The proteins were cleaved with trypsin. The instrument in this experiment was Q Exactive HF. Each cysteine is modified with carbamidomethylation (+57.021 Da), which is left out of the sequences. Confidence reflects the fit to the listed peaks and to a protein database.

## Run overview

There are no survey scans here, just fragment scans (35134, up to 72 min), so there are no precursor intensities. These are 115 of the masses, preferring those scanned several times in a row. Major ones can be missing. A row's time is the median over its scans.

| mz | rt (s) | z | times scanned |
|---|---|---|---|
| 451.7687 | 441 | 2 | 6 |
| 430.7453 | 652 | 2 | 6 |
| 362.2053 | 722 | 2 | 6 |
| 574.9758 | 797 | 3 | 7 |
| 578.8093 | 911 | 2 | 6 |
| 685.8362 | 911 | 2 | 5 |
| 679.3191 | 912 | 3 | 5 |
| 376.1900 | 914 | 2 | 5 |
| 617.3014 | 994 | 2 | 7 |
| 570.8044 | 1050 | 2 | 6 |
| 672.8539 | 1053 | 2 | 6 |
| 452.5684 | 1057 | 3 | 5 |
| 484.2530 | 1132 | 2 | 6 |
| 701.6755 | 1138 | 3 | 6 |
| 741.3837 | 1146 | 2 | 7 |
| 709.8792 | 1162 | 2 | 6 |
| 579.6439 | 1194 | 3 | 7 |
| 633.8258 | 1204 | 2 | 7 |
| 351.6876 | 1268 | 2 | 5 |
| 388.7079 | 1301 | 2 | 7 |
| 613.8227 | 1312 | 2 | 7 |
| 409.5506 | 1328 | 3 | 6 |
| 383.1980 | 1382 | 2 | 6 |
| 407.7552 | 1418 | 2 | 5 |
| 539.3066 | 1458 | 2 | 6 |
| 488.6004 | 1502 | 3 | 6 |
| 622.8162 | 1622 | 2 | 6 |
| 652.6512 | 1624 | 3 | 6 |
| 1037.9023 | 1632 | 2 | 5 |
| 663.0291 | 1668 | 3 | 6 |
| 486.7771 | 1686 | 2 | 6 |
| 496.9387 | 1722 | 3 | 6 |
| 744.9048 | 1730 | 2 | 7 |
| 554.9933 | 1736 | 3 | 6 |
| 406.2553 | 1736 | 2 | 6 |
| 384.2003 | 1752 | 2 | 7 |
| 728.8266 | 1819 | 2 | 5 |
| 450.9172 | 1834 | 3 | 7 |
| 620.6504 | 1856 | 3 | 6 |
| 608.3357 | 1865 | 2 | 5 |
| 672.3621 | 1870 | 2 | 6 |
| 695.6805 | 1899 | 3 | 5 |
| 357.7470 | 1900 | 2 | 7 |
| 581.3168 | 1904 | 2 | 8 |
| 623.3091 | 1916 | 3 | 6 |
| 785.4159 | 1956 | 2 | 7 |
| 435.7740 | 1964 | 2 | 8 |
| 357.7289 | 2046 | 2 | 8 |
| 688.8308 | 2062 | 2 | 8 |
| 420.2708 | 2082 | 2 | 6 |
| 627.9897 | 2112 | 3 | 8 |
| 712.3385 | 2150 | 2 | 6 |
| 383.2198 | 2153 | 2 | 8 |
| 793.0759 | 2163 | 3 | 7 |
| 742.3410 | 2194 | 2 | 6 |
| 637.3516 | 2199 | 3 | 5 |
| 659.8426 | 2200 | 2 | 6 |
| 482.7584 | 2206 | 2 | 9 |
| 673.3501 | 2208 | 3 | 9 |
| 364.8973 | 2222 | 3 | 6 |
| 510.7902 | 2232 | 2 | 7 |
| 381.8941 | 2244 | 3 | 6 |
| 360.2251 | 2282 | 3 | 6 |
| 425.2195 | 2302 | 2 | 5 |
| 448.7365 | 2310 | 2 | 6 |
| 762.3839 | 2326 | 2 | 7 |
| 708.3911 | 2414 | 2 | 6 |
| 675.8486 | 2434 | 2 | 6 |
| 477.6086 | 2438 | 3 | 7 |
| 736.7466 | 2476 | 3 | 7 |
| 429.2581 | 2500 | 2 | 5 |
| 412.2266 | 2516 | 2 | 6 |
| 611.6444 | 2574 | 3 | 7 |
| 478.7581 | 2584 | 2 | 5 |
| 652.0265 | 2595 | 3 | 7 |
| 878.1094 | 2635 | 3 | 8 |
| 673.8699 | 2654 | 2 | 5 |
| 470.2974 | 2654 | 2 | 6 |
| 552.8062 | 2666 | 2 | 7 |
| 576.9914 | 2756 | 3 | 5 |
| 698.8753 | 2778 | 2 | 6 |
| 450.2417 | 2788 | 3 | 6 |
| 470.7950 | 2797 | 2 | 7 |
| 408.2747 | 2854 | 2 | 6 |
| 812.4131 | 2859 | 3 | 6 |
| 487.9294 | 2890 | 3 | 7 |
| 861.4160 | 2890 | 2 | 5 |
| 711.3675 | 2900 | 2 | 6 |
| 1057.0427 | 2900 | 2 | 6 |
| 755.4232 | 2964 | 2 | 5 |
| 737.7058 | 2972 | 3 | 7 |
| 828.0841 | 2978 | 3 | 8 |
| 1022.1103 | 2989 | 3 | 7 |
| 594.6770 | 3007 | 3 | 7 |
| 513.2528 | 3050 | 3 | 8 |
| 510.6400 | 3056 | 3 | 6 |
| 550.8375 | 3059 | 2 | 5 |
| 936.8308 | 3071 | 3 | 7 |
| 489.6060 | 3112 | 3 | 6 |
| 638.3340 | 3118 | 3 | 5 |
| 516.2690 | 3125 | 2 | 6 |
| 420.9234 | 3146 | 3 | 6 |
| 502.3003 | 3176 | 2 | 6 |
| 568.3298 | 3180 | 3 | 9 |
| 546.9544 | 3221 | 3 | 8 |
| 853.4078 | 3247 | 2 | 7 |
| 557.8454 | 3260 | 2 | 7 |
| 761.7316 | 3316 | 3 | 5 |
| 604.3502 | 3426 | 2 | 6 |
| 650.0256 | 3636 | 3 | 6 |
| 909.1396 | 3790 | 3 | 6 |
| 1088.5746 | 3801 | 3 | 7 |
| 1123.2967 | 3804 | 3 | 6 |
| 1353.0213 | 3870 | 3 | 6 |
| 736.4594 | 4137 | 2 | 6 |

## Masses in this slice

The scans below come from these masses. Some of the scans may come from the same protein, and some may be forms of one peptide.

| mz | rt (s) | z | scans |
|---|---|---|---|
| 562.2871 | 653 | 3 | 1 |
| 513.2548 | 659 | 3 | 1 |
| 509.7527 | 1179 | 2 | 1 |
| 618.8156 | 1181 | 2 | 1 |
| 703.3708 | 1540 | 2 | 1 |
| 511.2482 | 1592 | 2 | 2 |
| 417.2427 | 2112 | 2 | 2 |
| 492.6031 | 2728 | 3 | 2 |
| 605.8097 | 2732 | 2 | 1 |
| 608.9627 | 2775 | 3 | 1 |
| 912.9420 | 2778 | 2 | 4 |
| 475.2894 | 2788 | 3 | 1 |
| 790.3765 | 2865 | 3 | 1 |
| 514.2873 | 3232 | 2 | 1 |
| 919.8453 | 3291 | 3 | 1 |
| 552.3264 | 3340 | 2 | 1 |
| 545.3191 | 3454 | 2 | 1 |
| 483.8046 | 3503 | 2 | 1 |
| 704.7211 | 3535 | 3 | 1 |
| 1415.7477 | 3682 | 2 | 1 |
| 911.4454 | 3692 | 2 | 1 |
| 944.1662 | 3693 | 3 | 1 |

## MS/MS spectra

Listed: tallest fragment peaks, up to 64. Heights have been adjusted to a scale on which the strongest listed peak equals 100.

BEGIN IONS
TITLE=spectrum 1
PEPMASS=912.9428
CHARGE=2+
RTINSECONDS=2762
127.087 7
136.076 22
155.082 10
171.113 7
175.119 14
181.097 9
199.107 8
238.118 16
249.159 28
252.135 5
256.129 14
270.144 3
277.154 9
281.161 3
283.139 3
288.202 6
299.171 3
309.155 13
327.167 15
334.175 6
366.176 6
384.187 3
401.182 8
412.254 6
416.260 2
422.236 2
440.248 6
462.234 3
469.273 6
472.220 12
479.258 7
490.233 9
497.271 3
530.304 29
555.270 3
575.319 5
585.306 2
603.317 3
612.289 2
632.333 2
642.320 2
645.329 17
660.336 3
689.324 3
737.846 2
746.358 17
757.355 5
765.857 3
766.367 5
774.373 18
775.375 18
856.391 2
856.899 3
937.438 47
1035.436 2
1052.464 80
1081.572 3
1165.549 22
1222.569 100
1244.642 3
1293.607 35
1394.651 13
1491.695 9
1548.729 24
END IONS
Fragment annotation: 175.119 (y1), 288.202 (y2), 416.260 (y3), 530.304 (y4), 645.329 (y5), 774.373 (y6), 937.438 (y7), 1052.464 (y8), 1165.549 (y9), 1222.569 (y10), 1293.607 (y11), 1394.651 (y12), 1491.695 (y13), 746.358 (y13^2+), 1548.729 (y14), 856.391 (y15^2+), 277.154 (b2), 334.175 (b3), 603.317 (b6), 660.336 (b7), 757.355 (y6-NH3), 1035.436 (y8-NH3), 689.324 (y12-NH3^2+), 737.846 (y13-NH3^2+), 765.857 (y14-H2O^2+), 585.306 (b6-H2O), 642.320 (b7-H2O), 249.159 (a2), 575.319 (a6), 127.087 (internal GP-CO), 155.082 (internal GP), 171.113 (internal GI), 181.097 (internal PT-H2O), 199.107 (internal PT), 238.118 (internal GPT-H2O), 252.135 (internal PTA-H2O), 256.129 (internal GPT), 270.144 (internal PTA), 327.167 (internal GPTA), 440.248 (internal PTAGI), 136.076 (imm(Y)), 856.899 (y15^2+ M+1)
ID: IYGPTAGIDYEDNQLR
Estimated probability: 99%
Runners-up: none in contention

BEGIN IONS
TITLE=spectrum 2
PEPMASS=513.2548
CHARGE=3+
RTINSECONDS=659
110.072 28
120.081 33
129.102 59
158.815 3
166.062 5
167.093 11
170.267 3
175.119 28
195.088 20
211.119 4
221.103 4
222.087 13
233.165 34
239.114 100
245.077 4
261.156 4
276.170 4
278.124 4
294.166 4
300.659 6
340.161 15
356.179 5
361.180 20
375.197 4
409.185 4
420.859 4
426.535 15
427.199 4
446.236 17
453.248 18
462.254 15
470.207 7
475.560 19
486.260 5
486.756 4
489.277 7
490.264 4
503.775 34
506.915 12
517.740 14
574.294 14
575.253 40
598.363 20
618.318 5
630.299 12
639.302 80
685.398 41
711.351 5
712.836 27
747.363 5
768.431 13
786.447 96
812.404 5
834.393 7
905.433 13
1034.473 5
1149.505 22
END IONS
Fragment annotation: -
ID: unidentified

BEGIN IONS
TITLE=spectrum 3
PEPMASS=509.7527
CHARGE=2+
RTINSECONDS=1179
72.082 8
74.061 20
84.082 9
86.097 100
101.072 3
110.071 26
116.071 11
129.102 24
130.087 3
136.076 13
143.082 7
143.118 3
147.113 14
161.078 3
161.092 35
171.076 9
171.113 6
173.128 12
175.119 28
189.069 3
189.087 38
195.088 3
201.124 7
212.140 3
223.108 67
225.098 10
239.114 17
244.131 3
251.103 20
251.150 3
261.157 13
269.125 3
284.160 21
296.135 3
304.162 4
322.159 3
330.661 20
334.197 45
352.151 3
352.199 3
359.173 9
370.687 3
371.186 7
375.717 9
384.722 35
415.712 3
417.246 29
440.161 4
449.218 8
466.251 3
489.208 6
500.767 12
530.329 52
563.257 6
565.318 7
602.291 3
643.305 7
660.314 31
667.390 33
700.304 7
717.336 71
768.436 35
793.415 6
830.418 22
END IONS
Fragment annotation: 147.113 (y1), 261.157 (y2), 449.218 (y4), 563.257 (y5), 660.314 (y6), 330.661 (y6^2+), 717.336 (y7), 359.173 (y7^2+), 830.418 (y8), 415.712 (y8^2+), 189.087 (b2), 129.102 (y1-H2O), 130.087 (y1-NH3), 244.131 (y2-NH3), 700.304 (y7-NH3), 171.076 (b2-H2O), 284.160 (b3-H2O), 74.061 (a1), 161.092 (a2), 143.118 (internal LG-CO), 171.113 (internal LG), 173.128 (internal SL-CO), 189.069 (internal GM), 201.124 (internal SL), 269.125 (internal GPN), 84.082 (imm(K-NH3)), 86.097 (imm(L/I))
ID: TSLGPNGMNK
Estimated probability: 99%
Runners-up: none in contention
Further peaks fit a co-eluting peptide: SYTHIIER, charge 2, m/z 509.77; its peaks: 175.119 (y1), 251.103 (b2), 304.162 (y2), 352.151 (b3), 417.246 (y3), 489.208 (b4), 530.329 (y4), 602.291 (b5), 667.390 (y5), 768.436 (y6)

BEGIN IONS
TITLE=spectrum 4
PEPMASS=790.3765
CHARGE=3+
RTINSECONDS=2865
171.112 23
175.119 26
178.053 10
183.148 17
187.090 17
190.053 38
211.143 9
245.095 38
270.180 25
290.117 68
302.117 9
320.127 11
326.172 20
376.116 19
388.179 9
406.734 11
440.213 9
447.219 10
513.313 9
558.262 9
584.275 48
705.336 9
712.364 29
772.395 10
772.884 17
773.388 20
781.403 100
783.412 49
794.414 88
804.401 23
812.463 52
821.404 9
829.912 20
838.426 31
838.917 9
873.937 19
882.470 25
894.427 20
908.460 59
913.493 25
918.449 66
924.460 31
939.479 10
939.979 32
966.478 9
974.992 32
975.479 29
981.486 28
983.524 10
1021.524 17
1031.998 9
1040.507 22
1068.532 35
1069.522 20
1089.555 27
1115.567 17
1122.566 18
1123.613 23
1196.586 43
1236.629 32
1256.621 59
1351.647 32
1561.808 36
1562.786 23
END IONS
Fragment annotation: 447.219 (y4), 584.275 (y5), 794.414 (y7), 908.460 (y8), 1021.524 (y9), 1236.629 (y11), 1351.647 (y12), 1561.808 (y14), 781.403 (y14^2+), 838.426 (y15^2+), 873.937 (y16^2+), 924.460 (y17^2+), 974.992 (y18^2+), 1040.507 (y19^2+), 290.117 (b3), 772.395 (y14-H2O^2+), 772.884 (y14-NH3^2+), 829.912 (y15-NH3^2+), 966.478 (y18-NH3^2+), 1031.998 (y19-NH3^2+), 183.148 (internal PL-CO), 211.143 (internal PL), 326.172 (internal PLD), 388.179 (internal TTAN), 440.213 (internal NPLD), 773.388 (y14-NH3^2+ M+1)
ID: SAMMTTANPLDNTLNPIHENGK
Estimated probability: 99%
Runners-up: none in contention

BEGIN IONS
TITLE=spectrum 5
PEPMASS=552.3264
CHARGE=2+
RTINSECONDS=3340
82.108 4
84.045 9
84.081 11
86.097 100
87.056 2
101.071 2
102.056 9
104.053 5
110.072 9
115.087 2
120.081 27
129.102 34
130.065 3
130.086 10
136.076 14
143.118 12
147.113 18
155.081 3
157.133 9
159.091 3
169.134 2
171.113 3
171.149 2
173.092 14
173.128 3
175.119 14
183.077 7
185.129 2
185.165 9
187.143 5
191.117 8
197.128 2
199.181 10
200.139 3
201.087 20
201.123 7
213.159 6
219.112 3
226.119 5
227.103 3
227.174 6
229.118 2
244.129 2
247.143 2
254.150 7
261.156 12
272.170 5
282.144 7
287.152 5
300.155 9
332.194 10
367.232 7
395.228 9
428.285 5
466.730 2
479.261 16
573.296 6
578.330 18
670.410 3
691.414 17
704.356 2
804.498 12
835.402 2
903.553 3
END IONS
Fragment annotation: -
ID: no reliable match

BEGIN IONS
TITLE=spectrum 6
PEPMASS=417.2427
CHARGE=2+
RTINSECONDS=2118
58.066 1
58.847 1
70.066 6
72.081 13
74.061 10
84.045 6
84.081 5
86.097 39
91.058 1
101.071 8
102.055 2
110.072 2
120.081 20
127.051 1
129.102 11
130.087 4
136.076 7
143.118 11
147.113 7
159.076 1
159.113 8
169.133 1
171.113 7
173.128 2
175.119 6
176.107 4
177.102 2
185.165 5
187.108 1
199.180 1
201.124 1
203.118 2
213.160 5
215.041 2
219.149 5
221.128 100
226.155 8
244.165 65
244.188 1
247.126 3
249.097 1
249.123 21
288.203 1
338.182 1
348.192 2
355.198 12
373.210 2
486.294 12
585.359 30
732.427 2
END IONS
Fragment annotation: 147.113 (y1), 244.165 (y2), 373.210 (y3), 486.294 (y4), 585.359 (y5), 732.427 (y6), 249.123 (b2), 348.192 (b3), 129.102 (y1-H2O), 130.087 (y1-NH3), 226.155 (y2-H2O), 355.198 (y3-H2O), 74.061 (a1), 221.128 (a2), 185.165 (internal VL-CO), 213.160 (internal VL), 70.066 (imm(P)), 72.081 (imm(V)), 84.045 (imm(E-H2O)), 84.081 (imm(K-NH3)), 86.097 (imm(L/I)), 102.055 (imm(E)), 120.081 (imm(F))
ID: TFVLEPK
Estimated probability: 99%
Runners-up: none in contention

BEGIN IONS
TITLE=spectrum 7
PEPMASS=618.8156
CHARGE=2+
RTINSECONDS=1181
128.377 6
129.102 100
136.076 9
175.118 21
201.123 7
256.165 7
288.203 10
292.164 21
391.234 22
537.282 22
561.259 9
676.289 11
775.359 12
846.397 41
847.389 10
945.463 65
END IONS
Fragment annotation: 175.118 (y1), 561.259 (y5), 676.289 (y6), 775.359 (y7), 846.397 (y8), 945.463 (y9), 537.282 (y10^2+), 292.164 (b2), 391.234 (b3), 136.076 (imm(Y))
ID: YKVAVDAEEGR
Estimated probability: 99%
Runners-up: none in contention

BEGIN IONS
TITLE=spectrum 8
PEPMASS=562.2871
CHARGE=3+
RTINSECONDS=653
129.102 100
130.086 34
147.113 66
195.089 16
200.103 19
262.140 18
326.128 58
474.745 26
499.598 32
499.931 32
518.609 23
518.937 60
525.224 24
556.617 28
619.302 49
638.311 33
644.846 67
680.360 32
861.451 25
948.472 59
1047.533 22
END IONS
Fragment annotation: 147.113 (y1), 262.140 (y2), 619.302 (y6), 861.451 (y9), 948.472 (y10), 474.745 (y10^2+), 1047.533 (y11), 644.846 (y14^2+), 680.360 (y15^2+), 499.598 (y16^3+), 518.609 (y17^3+), 326.128 (b3), 525.224 (b6), 638.311 (b7), 129.102 (y1-H2O), 130.086 (y1-NH3), 556.617 (precursor-NH3^3+), 195.089 (internal GH), 200.103 (internal AQ), 499.931 (y16^3+ M+1)
ID: MGHAGAIVSGGKGTAQDK
Estimated probability: 99%
Runners-up: none in contention

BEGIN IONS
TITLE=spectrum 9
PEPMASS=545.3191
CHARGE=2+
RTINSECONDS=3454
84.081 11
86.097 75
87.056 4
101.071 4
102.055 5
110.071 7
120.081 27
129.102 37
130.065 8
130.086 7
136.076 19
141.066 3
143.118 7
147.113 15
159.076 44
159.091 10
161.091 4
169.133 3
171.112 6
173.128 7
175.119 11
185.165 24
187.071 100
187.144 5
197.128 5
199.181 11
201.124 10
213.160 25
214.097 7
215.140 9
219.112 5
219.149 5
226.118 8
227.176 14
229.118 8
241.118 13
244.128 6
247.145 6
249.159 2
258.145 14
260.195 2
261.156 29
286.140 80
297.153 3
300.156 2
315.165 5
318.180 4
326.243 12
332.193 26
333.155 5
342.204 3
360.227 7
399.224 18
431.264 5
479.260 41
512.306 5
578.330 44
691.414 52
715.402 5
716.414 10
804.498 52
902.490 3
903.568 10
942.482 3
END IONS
Fragment annotation: 147.113 (y1), 261.156 (y2), 332.193 (y3), 479.260 (y4), 578.330 (y5), 691.414 (y6), 804.498 (y7), 903.568 (y8), 187.071 (b2), 286.140 (b3), 399.224 (b4), 512.306 (b5), 129.102 (y1-H2O), 130.086 (y1-NH3), 244.128 (y2-NH3), 315.165 (y3-NH3), 159.076 (a2), 258.145 (a3), 143.118 (internal AV-CO), 171.112 (internal AV), 185.165 (internal VL-CO), 199.181 (internal LL-CO), 213.160 (internal VL), 219.112 (internal FA), 219.149 (internal VF-CO), 227.176 (internal LL), 247.145 (internal VF), 318.180 (internal VFA), 326.243 (internal VLL), 333.155 (internal FAN), 360.227 (internal LVF), 431.264 (internal LVFA), 84.081 (imm(K-NH3)), 86.097 (imm(L/I)), 87.056 (imm(N)), 120.081 (imm(F))
ID: DAVLLVFANK
Estimated probability: 99%
Runners-up: none in contention

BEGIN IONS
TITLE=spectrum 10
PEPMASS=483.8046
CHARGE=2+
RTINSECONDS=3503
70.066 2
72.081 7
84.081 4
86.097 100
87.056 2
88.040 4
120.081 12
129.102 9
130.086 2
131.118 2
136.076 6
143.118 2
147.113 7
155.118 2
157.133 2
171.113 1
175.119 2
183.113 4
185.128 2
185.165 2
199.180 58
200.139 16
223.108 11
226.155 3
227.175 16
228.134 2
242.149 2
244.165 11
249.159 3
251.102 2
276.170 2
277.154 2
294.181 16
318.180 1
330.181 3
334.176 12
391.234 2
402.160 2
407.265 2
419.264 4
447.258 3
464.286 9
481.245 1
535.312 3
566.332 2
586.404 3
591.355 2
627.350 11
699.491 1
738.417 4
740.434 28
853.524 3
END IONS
Fragment annotation: 147.113 (y1), 407.265 (y3), 464.286 (y4), 627.350 (y5), 740.434 (y6), 853.524 (y7), 227.175 (b2), 129.102 (y1-H2O), 130.086 (y1-NH3), 447.258 (y4-NH3), 199.180 (a2), 249.159 (internal IY-CO), 277.154 (internal IY), 318.180 (internal GFL), 334.176 (internal IYG), 481.245 (internal IYGF), 84.081 (imm(K-NH3)), 86.097 (imm(L/I)), 120.081 (imm(F)), 136.076 (imm(Y))
ID: LLIYGFLK
Estimated probability: 70%
Runners-up: LLIYGLFK (25%)

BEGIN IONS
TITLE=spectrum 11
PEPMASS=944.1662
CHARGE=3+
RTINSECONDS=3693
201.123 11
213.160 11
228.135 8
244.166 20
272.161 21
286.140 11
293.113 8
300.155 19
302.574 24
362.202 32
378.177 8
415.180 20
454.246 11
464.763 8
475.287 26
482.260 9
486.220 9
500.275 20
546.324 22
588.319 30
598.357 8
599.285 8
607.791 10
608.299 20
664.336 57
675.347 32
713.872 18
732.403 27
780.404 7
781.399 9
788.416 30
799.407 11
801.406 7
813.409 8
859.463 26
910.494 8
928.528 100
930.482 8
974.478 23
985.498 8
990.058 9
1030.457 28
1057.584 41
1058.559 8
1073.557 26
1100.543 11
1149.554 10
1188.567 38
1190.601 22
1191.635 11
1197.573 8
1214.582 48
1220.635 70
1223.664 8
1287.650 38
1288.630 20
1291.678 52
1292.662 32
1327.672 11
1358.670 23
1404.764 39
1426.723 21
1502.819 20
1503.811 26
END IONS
Fragment annotation: 362.202 (y4), 475.287 (y5), 546.324 (y6), 732.403 (y7), 928.528 (y9), 464.763 (y9^2+), 1057.584 (y10), 1220.635 (y11), 1291.678 (y12), 1404.764 (y13), 1503.811 (y14), 1327.672 (b12), 664.336 (b12^2+), 1426.723 (b13), 713.872 (b13^2+), 201.123 (internal VT), 213.160 (internal VI), 272.161 (internal IGT), 293.113 (internal YE), 300.155 (internal IAD), 454.246 (internal PVWA)
ID: AIADRVTNWSNVVIAYEPVWAIGTGK
Estimated probability: 90%
Runners-up: none in contention

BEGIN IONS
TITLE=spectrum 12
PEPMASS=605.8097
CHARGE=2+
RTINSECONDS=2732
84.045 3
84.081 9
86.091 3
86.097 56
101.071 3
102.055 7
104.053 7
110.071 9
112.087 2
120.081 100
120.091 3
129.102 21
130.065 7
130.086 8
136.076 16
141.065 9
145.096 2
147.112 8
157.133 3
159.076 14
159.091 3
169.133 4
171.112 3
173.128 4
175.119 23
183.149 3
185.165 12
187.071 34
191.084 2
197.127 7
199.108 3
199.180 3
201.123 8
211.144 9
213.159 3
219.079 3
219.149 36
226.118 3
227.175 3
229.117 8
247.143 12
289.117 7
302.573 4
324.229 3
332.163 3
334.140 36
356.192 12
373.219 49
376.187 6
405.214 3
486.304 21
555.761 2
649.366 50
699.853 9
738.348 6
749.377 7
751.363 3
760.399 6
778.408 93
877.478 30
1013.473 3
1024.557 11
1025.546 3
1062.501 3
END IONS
Fragment annotation: 175.119 (y1), 373.219 (y3), 486.304 (y4), 649.366 (y5), 778.408 (y6), 877.478 (y7), 187.071 (b2), 334.140 (b3), 356.192 (y3-NH3), 760.399 (y6-H2O), 159.076 (a2), 171.112 (internal PT-CO), 183.149 (internal IP-CO), 199.108 (internal PT), 201.123 (internal VE-CO), 211.144 (internal IP), 219.149 (internal FV-CO), 229.117 (internal VE), 247.143 (internal FV), 376.187 (internal Q(+0.98)FV), 84.045 (imm(E-H2O)), 86.097 (imm(L/I)), 102.055 (imm(E)), 112.087 (imm(R-NH3)), 120.081 (imm(F)), 136.076 (imm(Y))
ID: GQ(+0.98)FVEYIPTR
Estimated probability: 99%
Runners-up: none in contention

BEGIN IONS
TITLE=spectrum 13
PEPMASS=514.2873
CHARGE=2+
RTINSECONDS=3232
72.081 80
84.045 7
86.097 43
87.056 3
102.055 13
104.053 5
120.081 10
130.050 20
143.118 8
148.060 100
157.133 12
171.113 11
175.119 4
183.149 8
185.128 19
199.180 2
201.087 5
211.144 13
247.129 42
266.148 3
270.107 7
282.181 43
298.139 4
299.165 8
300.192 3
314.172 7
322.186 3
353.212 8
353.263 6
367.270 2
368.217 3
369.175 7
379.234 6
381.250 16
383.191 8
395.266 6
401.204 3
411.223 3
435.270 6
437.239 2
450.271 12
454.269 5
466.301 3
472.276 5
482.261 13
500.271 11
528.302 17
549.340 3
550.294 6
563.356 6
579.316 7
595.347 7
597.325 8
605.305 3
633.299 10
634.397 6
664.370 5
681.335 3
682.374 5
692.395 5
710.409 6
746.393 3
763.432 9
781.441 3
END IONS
Fragment annotation: 148.060 (y1), 247.129 (y2), 528.302 (y5), 185.128 (b2), 314.172 (b3), 401.204 (b4), 500.271 (b5), 597.325 (b6), 710.409 (b7), 781.441 (b8), 130.050 (y1-H2O), 383.191 (b4-H2O), 482.261 (b5-H2O), 579.316 (b6-H2O), 692.395 (b7-H2O), 763.432 (b8-H2O), 157.133 (a2), 472.276 (a5), 143.118 (internal AV-CO), 171.113 (internal AV), 183.149 (internal PL-CO), 201.087 (internal AE), 211.144 (internal PL), 282.181 (internal PLA), 381.250 (internal VPLA), 72.081 (imm(V)), 84.045 (imm(E-H2O)), 86.097 (imm(L/I)), 102.055 (imm(E))
ID: LAESVPLAVE
Estimated probability: 99%
Runners-up: none in contention

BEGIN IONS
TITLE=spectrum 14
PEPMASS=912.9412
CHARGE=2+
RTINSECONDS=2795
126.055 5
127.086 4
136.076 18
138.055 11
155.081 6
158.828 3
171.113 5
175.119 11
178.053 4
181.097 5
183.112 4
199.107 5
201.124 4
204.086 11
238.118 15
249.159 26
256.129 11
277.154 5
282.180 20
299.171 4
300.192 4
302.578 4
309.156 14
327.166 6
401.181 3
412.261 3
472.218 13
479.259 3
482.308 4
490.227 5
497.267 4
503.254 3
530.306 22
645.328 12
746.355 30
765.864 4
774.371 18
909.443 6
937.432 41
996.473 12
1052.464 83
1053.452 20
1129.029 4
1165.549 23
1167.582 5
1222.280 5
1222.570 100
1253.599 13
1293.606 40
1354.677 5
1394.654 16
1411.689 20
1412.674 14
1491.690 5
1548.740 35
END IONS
Same precursor as scan 1. Recurring here: that scan's y8, y9, y10, y11, y12, y13, y13^2+ and y14.
Fragment annotation: 175.119 (y1), 530.306 (y4), 645.328 (y5), 774.371 (y6), 937.432 (y7), 1052.464 (y8), 1165.549 (y9), 1222.570 (y10), 1293.606 (y11), 1394.654 (y12), 1491.690 (y13), 746.355 (y13^2+), 1548.740 (y14), 277.154 (b2), 765.864 (y14-H2O^2+), 249.159 (a2), 127.086 (internal GP-CO), 155.081 (internal GP), 171.113 (internal GI), 181.097 (internal PT-H2O), 199.107 (internal PT), 238.118 (internal GPT-H2O), 256.129 (internal GPT), 327.166 (internal GPTA), 136.076 (imm(Y))
ID: IYGPTAGIDYEDNQLR
Estimated probability: 99%
Runners-up: none in contention

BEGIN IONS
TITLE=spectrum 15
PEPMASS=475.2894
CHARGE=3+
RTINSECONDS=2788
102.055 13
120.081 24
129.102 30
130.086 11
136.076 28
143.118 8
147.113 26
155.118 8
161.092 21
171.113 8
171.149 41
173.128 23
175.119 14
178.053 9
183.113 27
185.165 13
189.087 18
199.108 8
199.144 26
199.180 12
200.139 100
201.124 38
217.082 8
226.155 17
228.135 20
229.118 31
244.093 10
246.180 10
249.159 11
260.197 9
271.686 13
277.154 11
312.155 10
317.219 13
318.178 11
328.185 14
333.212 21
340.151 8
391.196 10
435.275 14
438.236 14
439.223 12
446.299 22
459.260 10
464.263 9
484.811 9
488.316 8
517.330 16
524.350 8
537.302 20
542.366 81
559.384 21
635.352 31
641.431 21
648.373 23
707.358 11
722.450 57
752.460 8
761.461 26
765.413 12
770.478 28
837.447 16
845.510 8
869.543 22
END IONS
Fragment annotation: 147.113 (y1), 317.219 (y3), 542.366 (y5), 271.686 (y5^2+), 641.431 (y6), 770.478 (y7), 869.543 (y8), 435.275 (y8^2+), 484.811 (y9^2+), 244.093 (b2), 129.102 (y1-H2O), 130.086 (y1-NH3), 752.460 (y7-H2O), 340.151 (b3-NH3), 438.236 (b4-H2O), 439.223 (b4-NH3), 537.302 (b5-H2O), 765.413 (b7-H2O), 328.185 (internal DIV), 102.055 (imm(E))
ID: QDIVVVEVPKLGK
Estimated probability: 99%
Runners-up: none in contention

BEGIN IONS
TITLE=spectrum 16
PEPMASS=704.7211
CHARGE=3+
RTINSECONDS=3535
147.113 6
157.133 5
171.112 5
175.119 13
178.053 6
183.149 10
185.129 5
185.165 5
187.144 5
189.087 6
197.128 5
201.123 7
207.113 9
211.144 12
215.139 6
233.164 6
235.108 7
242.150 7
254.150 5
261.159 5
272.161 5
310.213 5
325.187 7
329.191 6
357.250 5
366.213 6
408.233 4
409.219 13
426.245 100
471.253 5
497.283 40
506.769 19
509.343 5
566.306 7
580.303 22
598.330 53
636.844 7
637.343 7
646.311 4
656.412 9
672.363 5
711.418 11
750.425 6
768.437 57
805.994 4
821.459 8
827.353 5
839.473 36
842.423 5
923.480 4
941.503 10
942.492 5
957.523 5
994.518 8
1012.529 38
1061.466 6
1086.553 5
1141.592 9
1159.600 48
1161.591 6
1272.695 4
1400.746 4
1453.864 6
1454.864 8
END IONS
Fragment annotation: 175.119 (y1), 329.191 (y3), 426.245 (y4), 497.283 (y5), 598.330 (y6), 711.418 (y7), 768.437 (y8), 839.473 (y9), 408.233 (y4-H2O), 409.219 (y4-NH3), 750.425 (y8-H2O), 821.459 (y9-H2O), 157.133 (internal IA-CO), 171.112 (internal VA), 185.129 (internal IA), 187.144 (internal LT-CO), 197.128 (internal PV), 215.139 (internal LT), 233.164 (internal FI-CO), 242.150 (internal IAG), 254.150 (internal GLT-H2O), 261.159 (internal FI), 272.161 (internal GLT)
ID: ENGTDKPVVAFIAGLTAPPGR picked at isotope +2
Estimated probability: 75%
Runners-up: EN(+0.98)GTDKPVVAFIAGLTAPPGR picked at isotope +1 (15%)

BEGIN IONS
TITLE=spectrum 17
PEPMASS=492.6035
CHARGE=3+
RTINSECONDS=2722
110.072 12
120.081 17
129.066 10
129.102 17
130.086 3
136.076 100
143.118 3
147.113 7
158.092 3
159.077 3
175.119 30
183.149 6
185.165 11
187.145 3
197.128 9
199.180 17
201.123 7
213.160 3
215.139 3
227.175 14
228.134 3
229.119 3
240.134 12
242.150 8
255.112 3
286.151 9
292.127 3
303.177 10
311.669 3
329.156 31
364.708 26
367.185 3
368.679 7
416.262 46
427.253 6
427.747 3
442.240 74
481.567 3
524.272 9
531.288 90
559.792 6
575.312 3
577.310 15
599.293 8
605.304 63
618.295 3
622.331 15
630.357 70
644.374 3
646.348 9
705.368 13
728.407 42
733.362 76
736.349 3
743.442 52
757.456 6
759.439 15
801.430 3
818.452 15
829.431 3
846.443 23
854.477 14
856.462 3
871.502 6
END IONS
Fragment annotation: -
ID: no peptide assigned

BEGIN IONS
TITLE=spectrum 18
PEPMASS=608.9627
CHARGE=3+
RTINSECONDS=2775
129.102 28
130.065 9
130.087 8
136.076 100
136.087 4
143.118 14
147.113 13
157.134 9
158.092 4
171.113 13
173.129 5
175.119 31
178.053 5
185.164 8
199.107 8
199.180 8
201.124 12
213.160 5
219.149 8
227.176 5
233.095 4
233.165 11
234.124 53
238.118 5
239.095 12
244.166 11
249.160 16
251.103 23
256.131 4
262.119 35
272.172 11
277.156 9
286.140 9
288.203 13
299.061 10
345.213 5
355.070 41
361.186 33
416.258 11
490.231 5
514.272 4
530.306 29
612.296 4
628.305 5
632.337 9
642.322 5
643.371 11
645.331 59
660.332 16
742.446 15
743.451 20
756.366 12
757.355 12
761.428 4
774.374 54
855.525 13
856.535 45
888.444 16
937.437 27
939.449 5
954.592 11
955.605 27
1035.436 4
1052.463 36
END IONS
The same neutral mass as scan 14, in a different charge state and at about the same time. Recurring here: that scan's b2, y1, y4, y5, y6, y7 and y8.
Fragment annotation: 175.119 (y1), 288.203 (y2), 416.258 (y3), 530.306 (y4), 645.331 (y5), 774.374 (y6), 937.437 (y7), 1052.463 (y8), 277.156 (b2), 660.332 (b7), 888.444 (b9), 158.092 (y1-NH3), 628.305 (y5-NH3), 756.366 (y6-H2O), 757.355 (y6-NH3), 1035.436 (y8-NH3), 514.272 (b5-H2O), 642.322 (b7-H2O), 249.160 (a2), 632.337 (a7), 143.118 (internal GI-CO), 171.113 (internal GI), 199.107 (internal PT), 238.118 (internal GPT-H2O), 256.131 (internal GPT), 286.140 (internal GID), 136.076 (imm(Y))
ID: IYGPTAGIDYEDNQLR
Estimated probability: 99%
Runners-up: none in contention

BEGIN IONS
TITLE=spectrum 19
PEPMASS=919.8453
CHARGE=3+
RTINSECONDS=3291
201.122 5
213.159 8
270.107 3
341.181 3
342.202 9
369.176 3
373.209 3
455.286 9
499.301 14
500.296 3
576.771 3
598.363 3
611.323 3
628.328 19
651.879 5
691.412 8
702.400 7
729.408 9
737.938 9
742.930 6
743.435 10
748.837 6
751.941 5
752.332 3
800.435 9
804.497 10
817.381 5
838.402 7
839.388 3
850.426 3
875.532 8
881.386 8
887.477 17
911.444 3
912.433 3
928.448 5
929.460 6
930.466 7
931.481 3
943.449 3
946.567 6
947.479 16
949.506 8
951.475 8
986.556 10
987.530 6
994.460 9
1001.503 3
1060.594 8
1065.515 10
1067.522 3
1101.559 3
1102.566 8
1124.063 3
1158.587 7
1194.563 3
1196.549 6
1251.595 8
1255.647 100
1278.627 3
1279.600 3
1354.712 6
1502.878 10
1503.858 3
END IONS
Fragment annotation: 499.301 (y5), 598.363 (y6), 729.408 (y7), 800.435 (y8), 887.477 (y9), 986.556 (y10), 1101.559 (y11), 1158.587 (y12), 1255.647 (y13), 628.328 (y13^2+), 1354.712 (y14), 1102.566 (y22^2+), 213.159 (b2), 342.202 (b3), 455.286 (b4), 691.412 (b6), 804.497 (b7), 875.532 (b8), 946.567 (b9), 1060.594 (b10), 651.879 (b12^2+), 702.400 (b13^2+), 1502.878 (b14), 751.941 (b14^2+), 742.930 (b14-H2O^2+), 743.435 (b14-NH3^2+), 201.122 (internal TV), 270.107 (internal PGD), 369.176 (internal VPGD)
ID: VLELVHIAANKNTVPGDVSAMVPGGIR
Estimated probability: 99%
Runners-up: none in contention

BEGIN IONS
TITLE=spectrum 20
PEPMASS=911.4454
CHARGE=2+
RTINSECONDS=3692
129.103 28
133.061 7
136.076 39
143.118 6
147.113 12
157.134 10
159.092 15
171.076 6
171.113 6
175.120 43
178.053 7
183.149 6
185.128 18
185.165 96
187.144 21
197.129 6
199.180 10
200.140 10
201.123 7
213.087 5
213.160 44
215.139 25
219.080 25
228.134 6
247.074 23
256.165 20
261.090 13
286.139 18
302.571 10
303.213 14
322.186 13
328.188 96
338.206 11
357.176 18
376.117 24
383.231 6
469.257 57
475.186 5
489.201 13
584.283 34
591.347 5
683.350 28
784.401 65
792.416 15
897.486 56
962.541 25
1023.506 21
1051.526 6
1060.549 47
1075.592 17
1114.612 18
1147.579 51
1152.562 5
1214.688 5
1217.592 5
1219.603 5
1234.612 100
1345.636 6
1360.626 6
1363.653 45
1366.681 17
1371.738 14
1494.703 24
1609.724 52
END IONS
Fragment annotation: 175.120 (y1), 322.186 (y2), 469.257 (y3), 584.283 (y4), 683.350 (y5), 784.401 (y6), 897.486 (y7), 1060.549 (y8), 1147.579 (y9), 1234.612 (y10), 1363.653 (y11), 1494.703 (y12), 1609.724 (y13), 213.160 (b2), 328.188 (b3), 1217.592 (y10-NH3), 1345.636 (y11-H2O), 185.165 (a2), 187.144 (internal LT-CO), 197.129 (internal LT-H2O), 201.123 (internal TV), 215.139 (internal LT), 219.080 (internal DM-CO), 247.074 (internal DM), 261.090 (internal ME), 376.117 (internal DME), 475.186 (internal VDME), 136.076 (imm(Y))
ID: LVDMESSYLTVDFFR
Estimated probability: 90%
Runners-up: none in contention

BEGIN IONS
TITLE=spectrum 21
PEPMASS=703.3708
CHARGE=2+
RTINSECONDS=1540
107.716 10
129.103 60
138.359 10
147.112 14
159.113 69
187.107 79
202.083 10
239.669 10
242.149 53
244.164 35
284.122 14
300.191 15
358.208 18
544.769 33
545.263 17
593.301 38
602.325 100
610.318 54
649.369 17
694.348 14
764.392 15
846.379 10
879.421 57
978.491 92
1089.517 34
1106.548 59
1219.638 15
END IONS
Fragment annotation: 147.112 (y1), 244.164 (y2), 358.208 (y3), 649.369 (y5), 764.392 (y6), 879.421 (y7), 978.491 (y8), 1106.548 (y9), 1219.638 (y10), 610.318 (y10^2+), 187.107 (b2), 300.191 (b3), 129.103 (y1-H2O), 1089.517 (y9-NH3), 544.769 (y9-H2O^2+), 545.263 (y9-NH3^2+), 159.113 (a2), 242.149 (internal LQ)
ID: SVLQVDDYKNPK
Estimated probability: 99%
Runners-up: none in contention

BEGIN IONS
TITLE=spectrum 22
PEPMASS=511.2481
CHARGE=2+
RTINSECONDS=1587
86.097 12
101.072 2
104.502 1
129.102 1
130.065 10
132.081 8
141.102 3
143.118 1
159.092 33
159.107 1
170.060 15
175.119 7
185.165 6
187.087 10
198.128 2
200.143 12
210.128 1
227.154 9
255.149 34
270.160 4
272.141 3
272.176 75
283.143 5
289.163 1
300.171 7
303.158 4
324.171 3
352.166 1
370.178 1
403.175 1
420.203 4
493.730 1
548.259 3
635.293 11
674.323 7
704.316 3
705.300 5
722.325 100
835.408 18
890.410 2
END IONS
Fragment annotation: 175.119 (y1), 289.163 (y2), 420.203 (y3), 548.259 (y4), 635.293 (y5), 722.325 (y6), 835.408 (y7), 300.171 (b2), 403.175 (y3-NH3), 704.316 (y6-H2O), 705.300 (y6-NH3), 272.176 (a2), 86.097 (imm(L/I)), 101.072 (imm(Q)), 159.092 (imm(W))
ID: WISSQMNR
Estimated probability: 99%
Runners-up: none in contention

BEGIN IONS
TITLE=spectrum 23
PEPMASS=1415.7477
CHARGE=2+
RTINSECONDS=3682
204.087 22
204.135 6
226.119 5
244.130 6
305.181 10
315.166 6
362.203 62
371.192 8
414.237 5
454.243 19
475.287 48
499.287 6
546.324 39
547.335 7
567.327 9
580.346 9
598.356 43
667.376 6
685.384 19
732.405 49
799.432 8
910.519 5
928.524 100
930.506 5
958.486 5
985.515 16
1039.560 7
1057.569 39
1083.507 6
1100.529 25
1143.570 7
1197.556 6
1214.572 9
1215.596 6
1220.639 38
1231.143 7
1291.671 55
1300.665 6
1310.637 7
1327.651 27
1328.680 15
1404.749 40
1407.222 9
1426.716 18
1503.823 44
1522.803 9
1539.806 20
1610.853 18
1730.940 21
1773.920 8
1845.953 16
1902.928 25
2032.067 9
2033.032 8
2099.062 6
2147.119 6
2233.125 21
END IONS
The same neutral mass as scan 11, at another charge and at about the same time. The peaks in common include that scan's y6, y7, y9, y10, y11, y12, y13 and y14.
Fragment annotation: 204.135 (y2), 305.181 (y3), 362.203 (y4), 475.287 (y5), 546.324 (y6), 732.405 (y7), 928.524 (y9), 1057.569 (y10), 1220.639 (y11), 1291.671 (y12), 1404.749 (y13), 1503.823 (y14), 371.192 (b4), 1327.651 (b12), 1426.716 (b13), 1539.806 (b14), 1610.853 (b15), 1773.920 (b16), 2099.062 (b19), 910.519 (y9-H2O), 1039.560 (y10-H2O), 1310.637 (b12-NH3), 1522.803 (b14-NH3), 1407.222 (precursor-NH3^2+), 315.166 (internal VTN), 454.243 (internal PVWA), 567.327 (internal PVWAI)
ID: AIADRVTNWSNVVIAYEPVWAIGTGK
Estimated probability: 99%
Runners-up: none in contention

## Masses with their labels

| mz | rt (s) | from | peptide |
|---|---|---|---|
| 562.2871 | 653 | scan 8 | MGHAGAIVSGGKGTAQDK |
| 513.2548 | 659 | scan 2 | unknown |
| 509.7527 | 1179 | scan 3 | TSLGPNGMNK |
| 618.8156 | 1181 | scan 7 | YKVAVDAEEGR |
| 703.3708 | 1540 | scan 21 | SVLQVDDYKNPK |
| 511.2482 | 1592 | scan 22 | WISSQMNR |
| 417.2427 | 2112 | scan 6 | TFVLEPK |
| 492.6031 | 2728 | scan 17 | unknown |
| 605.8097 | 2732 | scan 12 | GQ(+0.98)FVEYIPTR |
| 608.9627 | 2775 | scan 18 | IYGPTAGIDYEDNQLR |
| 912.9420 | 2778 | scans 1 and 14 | IYGPTAGIDYEDNQLR |
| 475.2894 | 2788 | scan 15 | QDIVVVEVPKLGK |
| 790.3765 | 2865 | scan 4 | SAMMTTANPLDNTLNPIHENGK |
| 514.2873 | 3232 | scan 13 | LAESVPLAVE |
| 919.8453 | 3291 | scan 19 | VLELVHIAANKNTVPGDVSAMVPGGIR |
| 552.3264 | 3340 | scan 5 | unknown |
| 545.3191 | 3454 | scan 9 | DAVLLVFANK |
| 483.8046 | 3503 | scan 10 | LLIYGFLK (uncertain) |
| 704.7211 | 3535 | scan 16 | ENGTDKPVVAFIAGLTAPPGR picked at isotope +2 (uncertain) |
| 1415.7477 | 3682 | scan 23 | AIADRVTNWSNVVIAYEPVWAIGTGK |
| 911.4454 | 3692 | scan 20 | LVDMESSYLTVDFFR |
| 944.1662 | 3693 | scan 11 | AIADRVTNWSNVVIAYEPVWAIGTGK |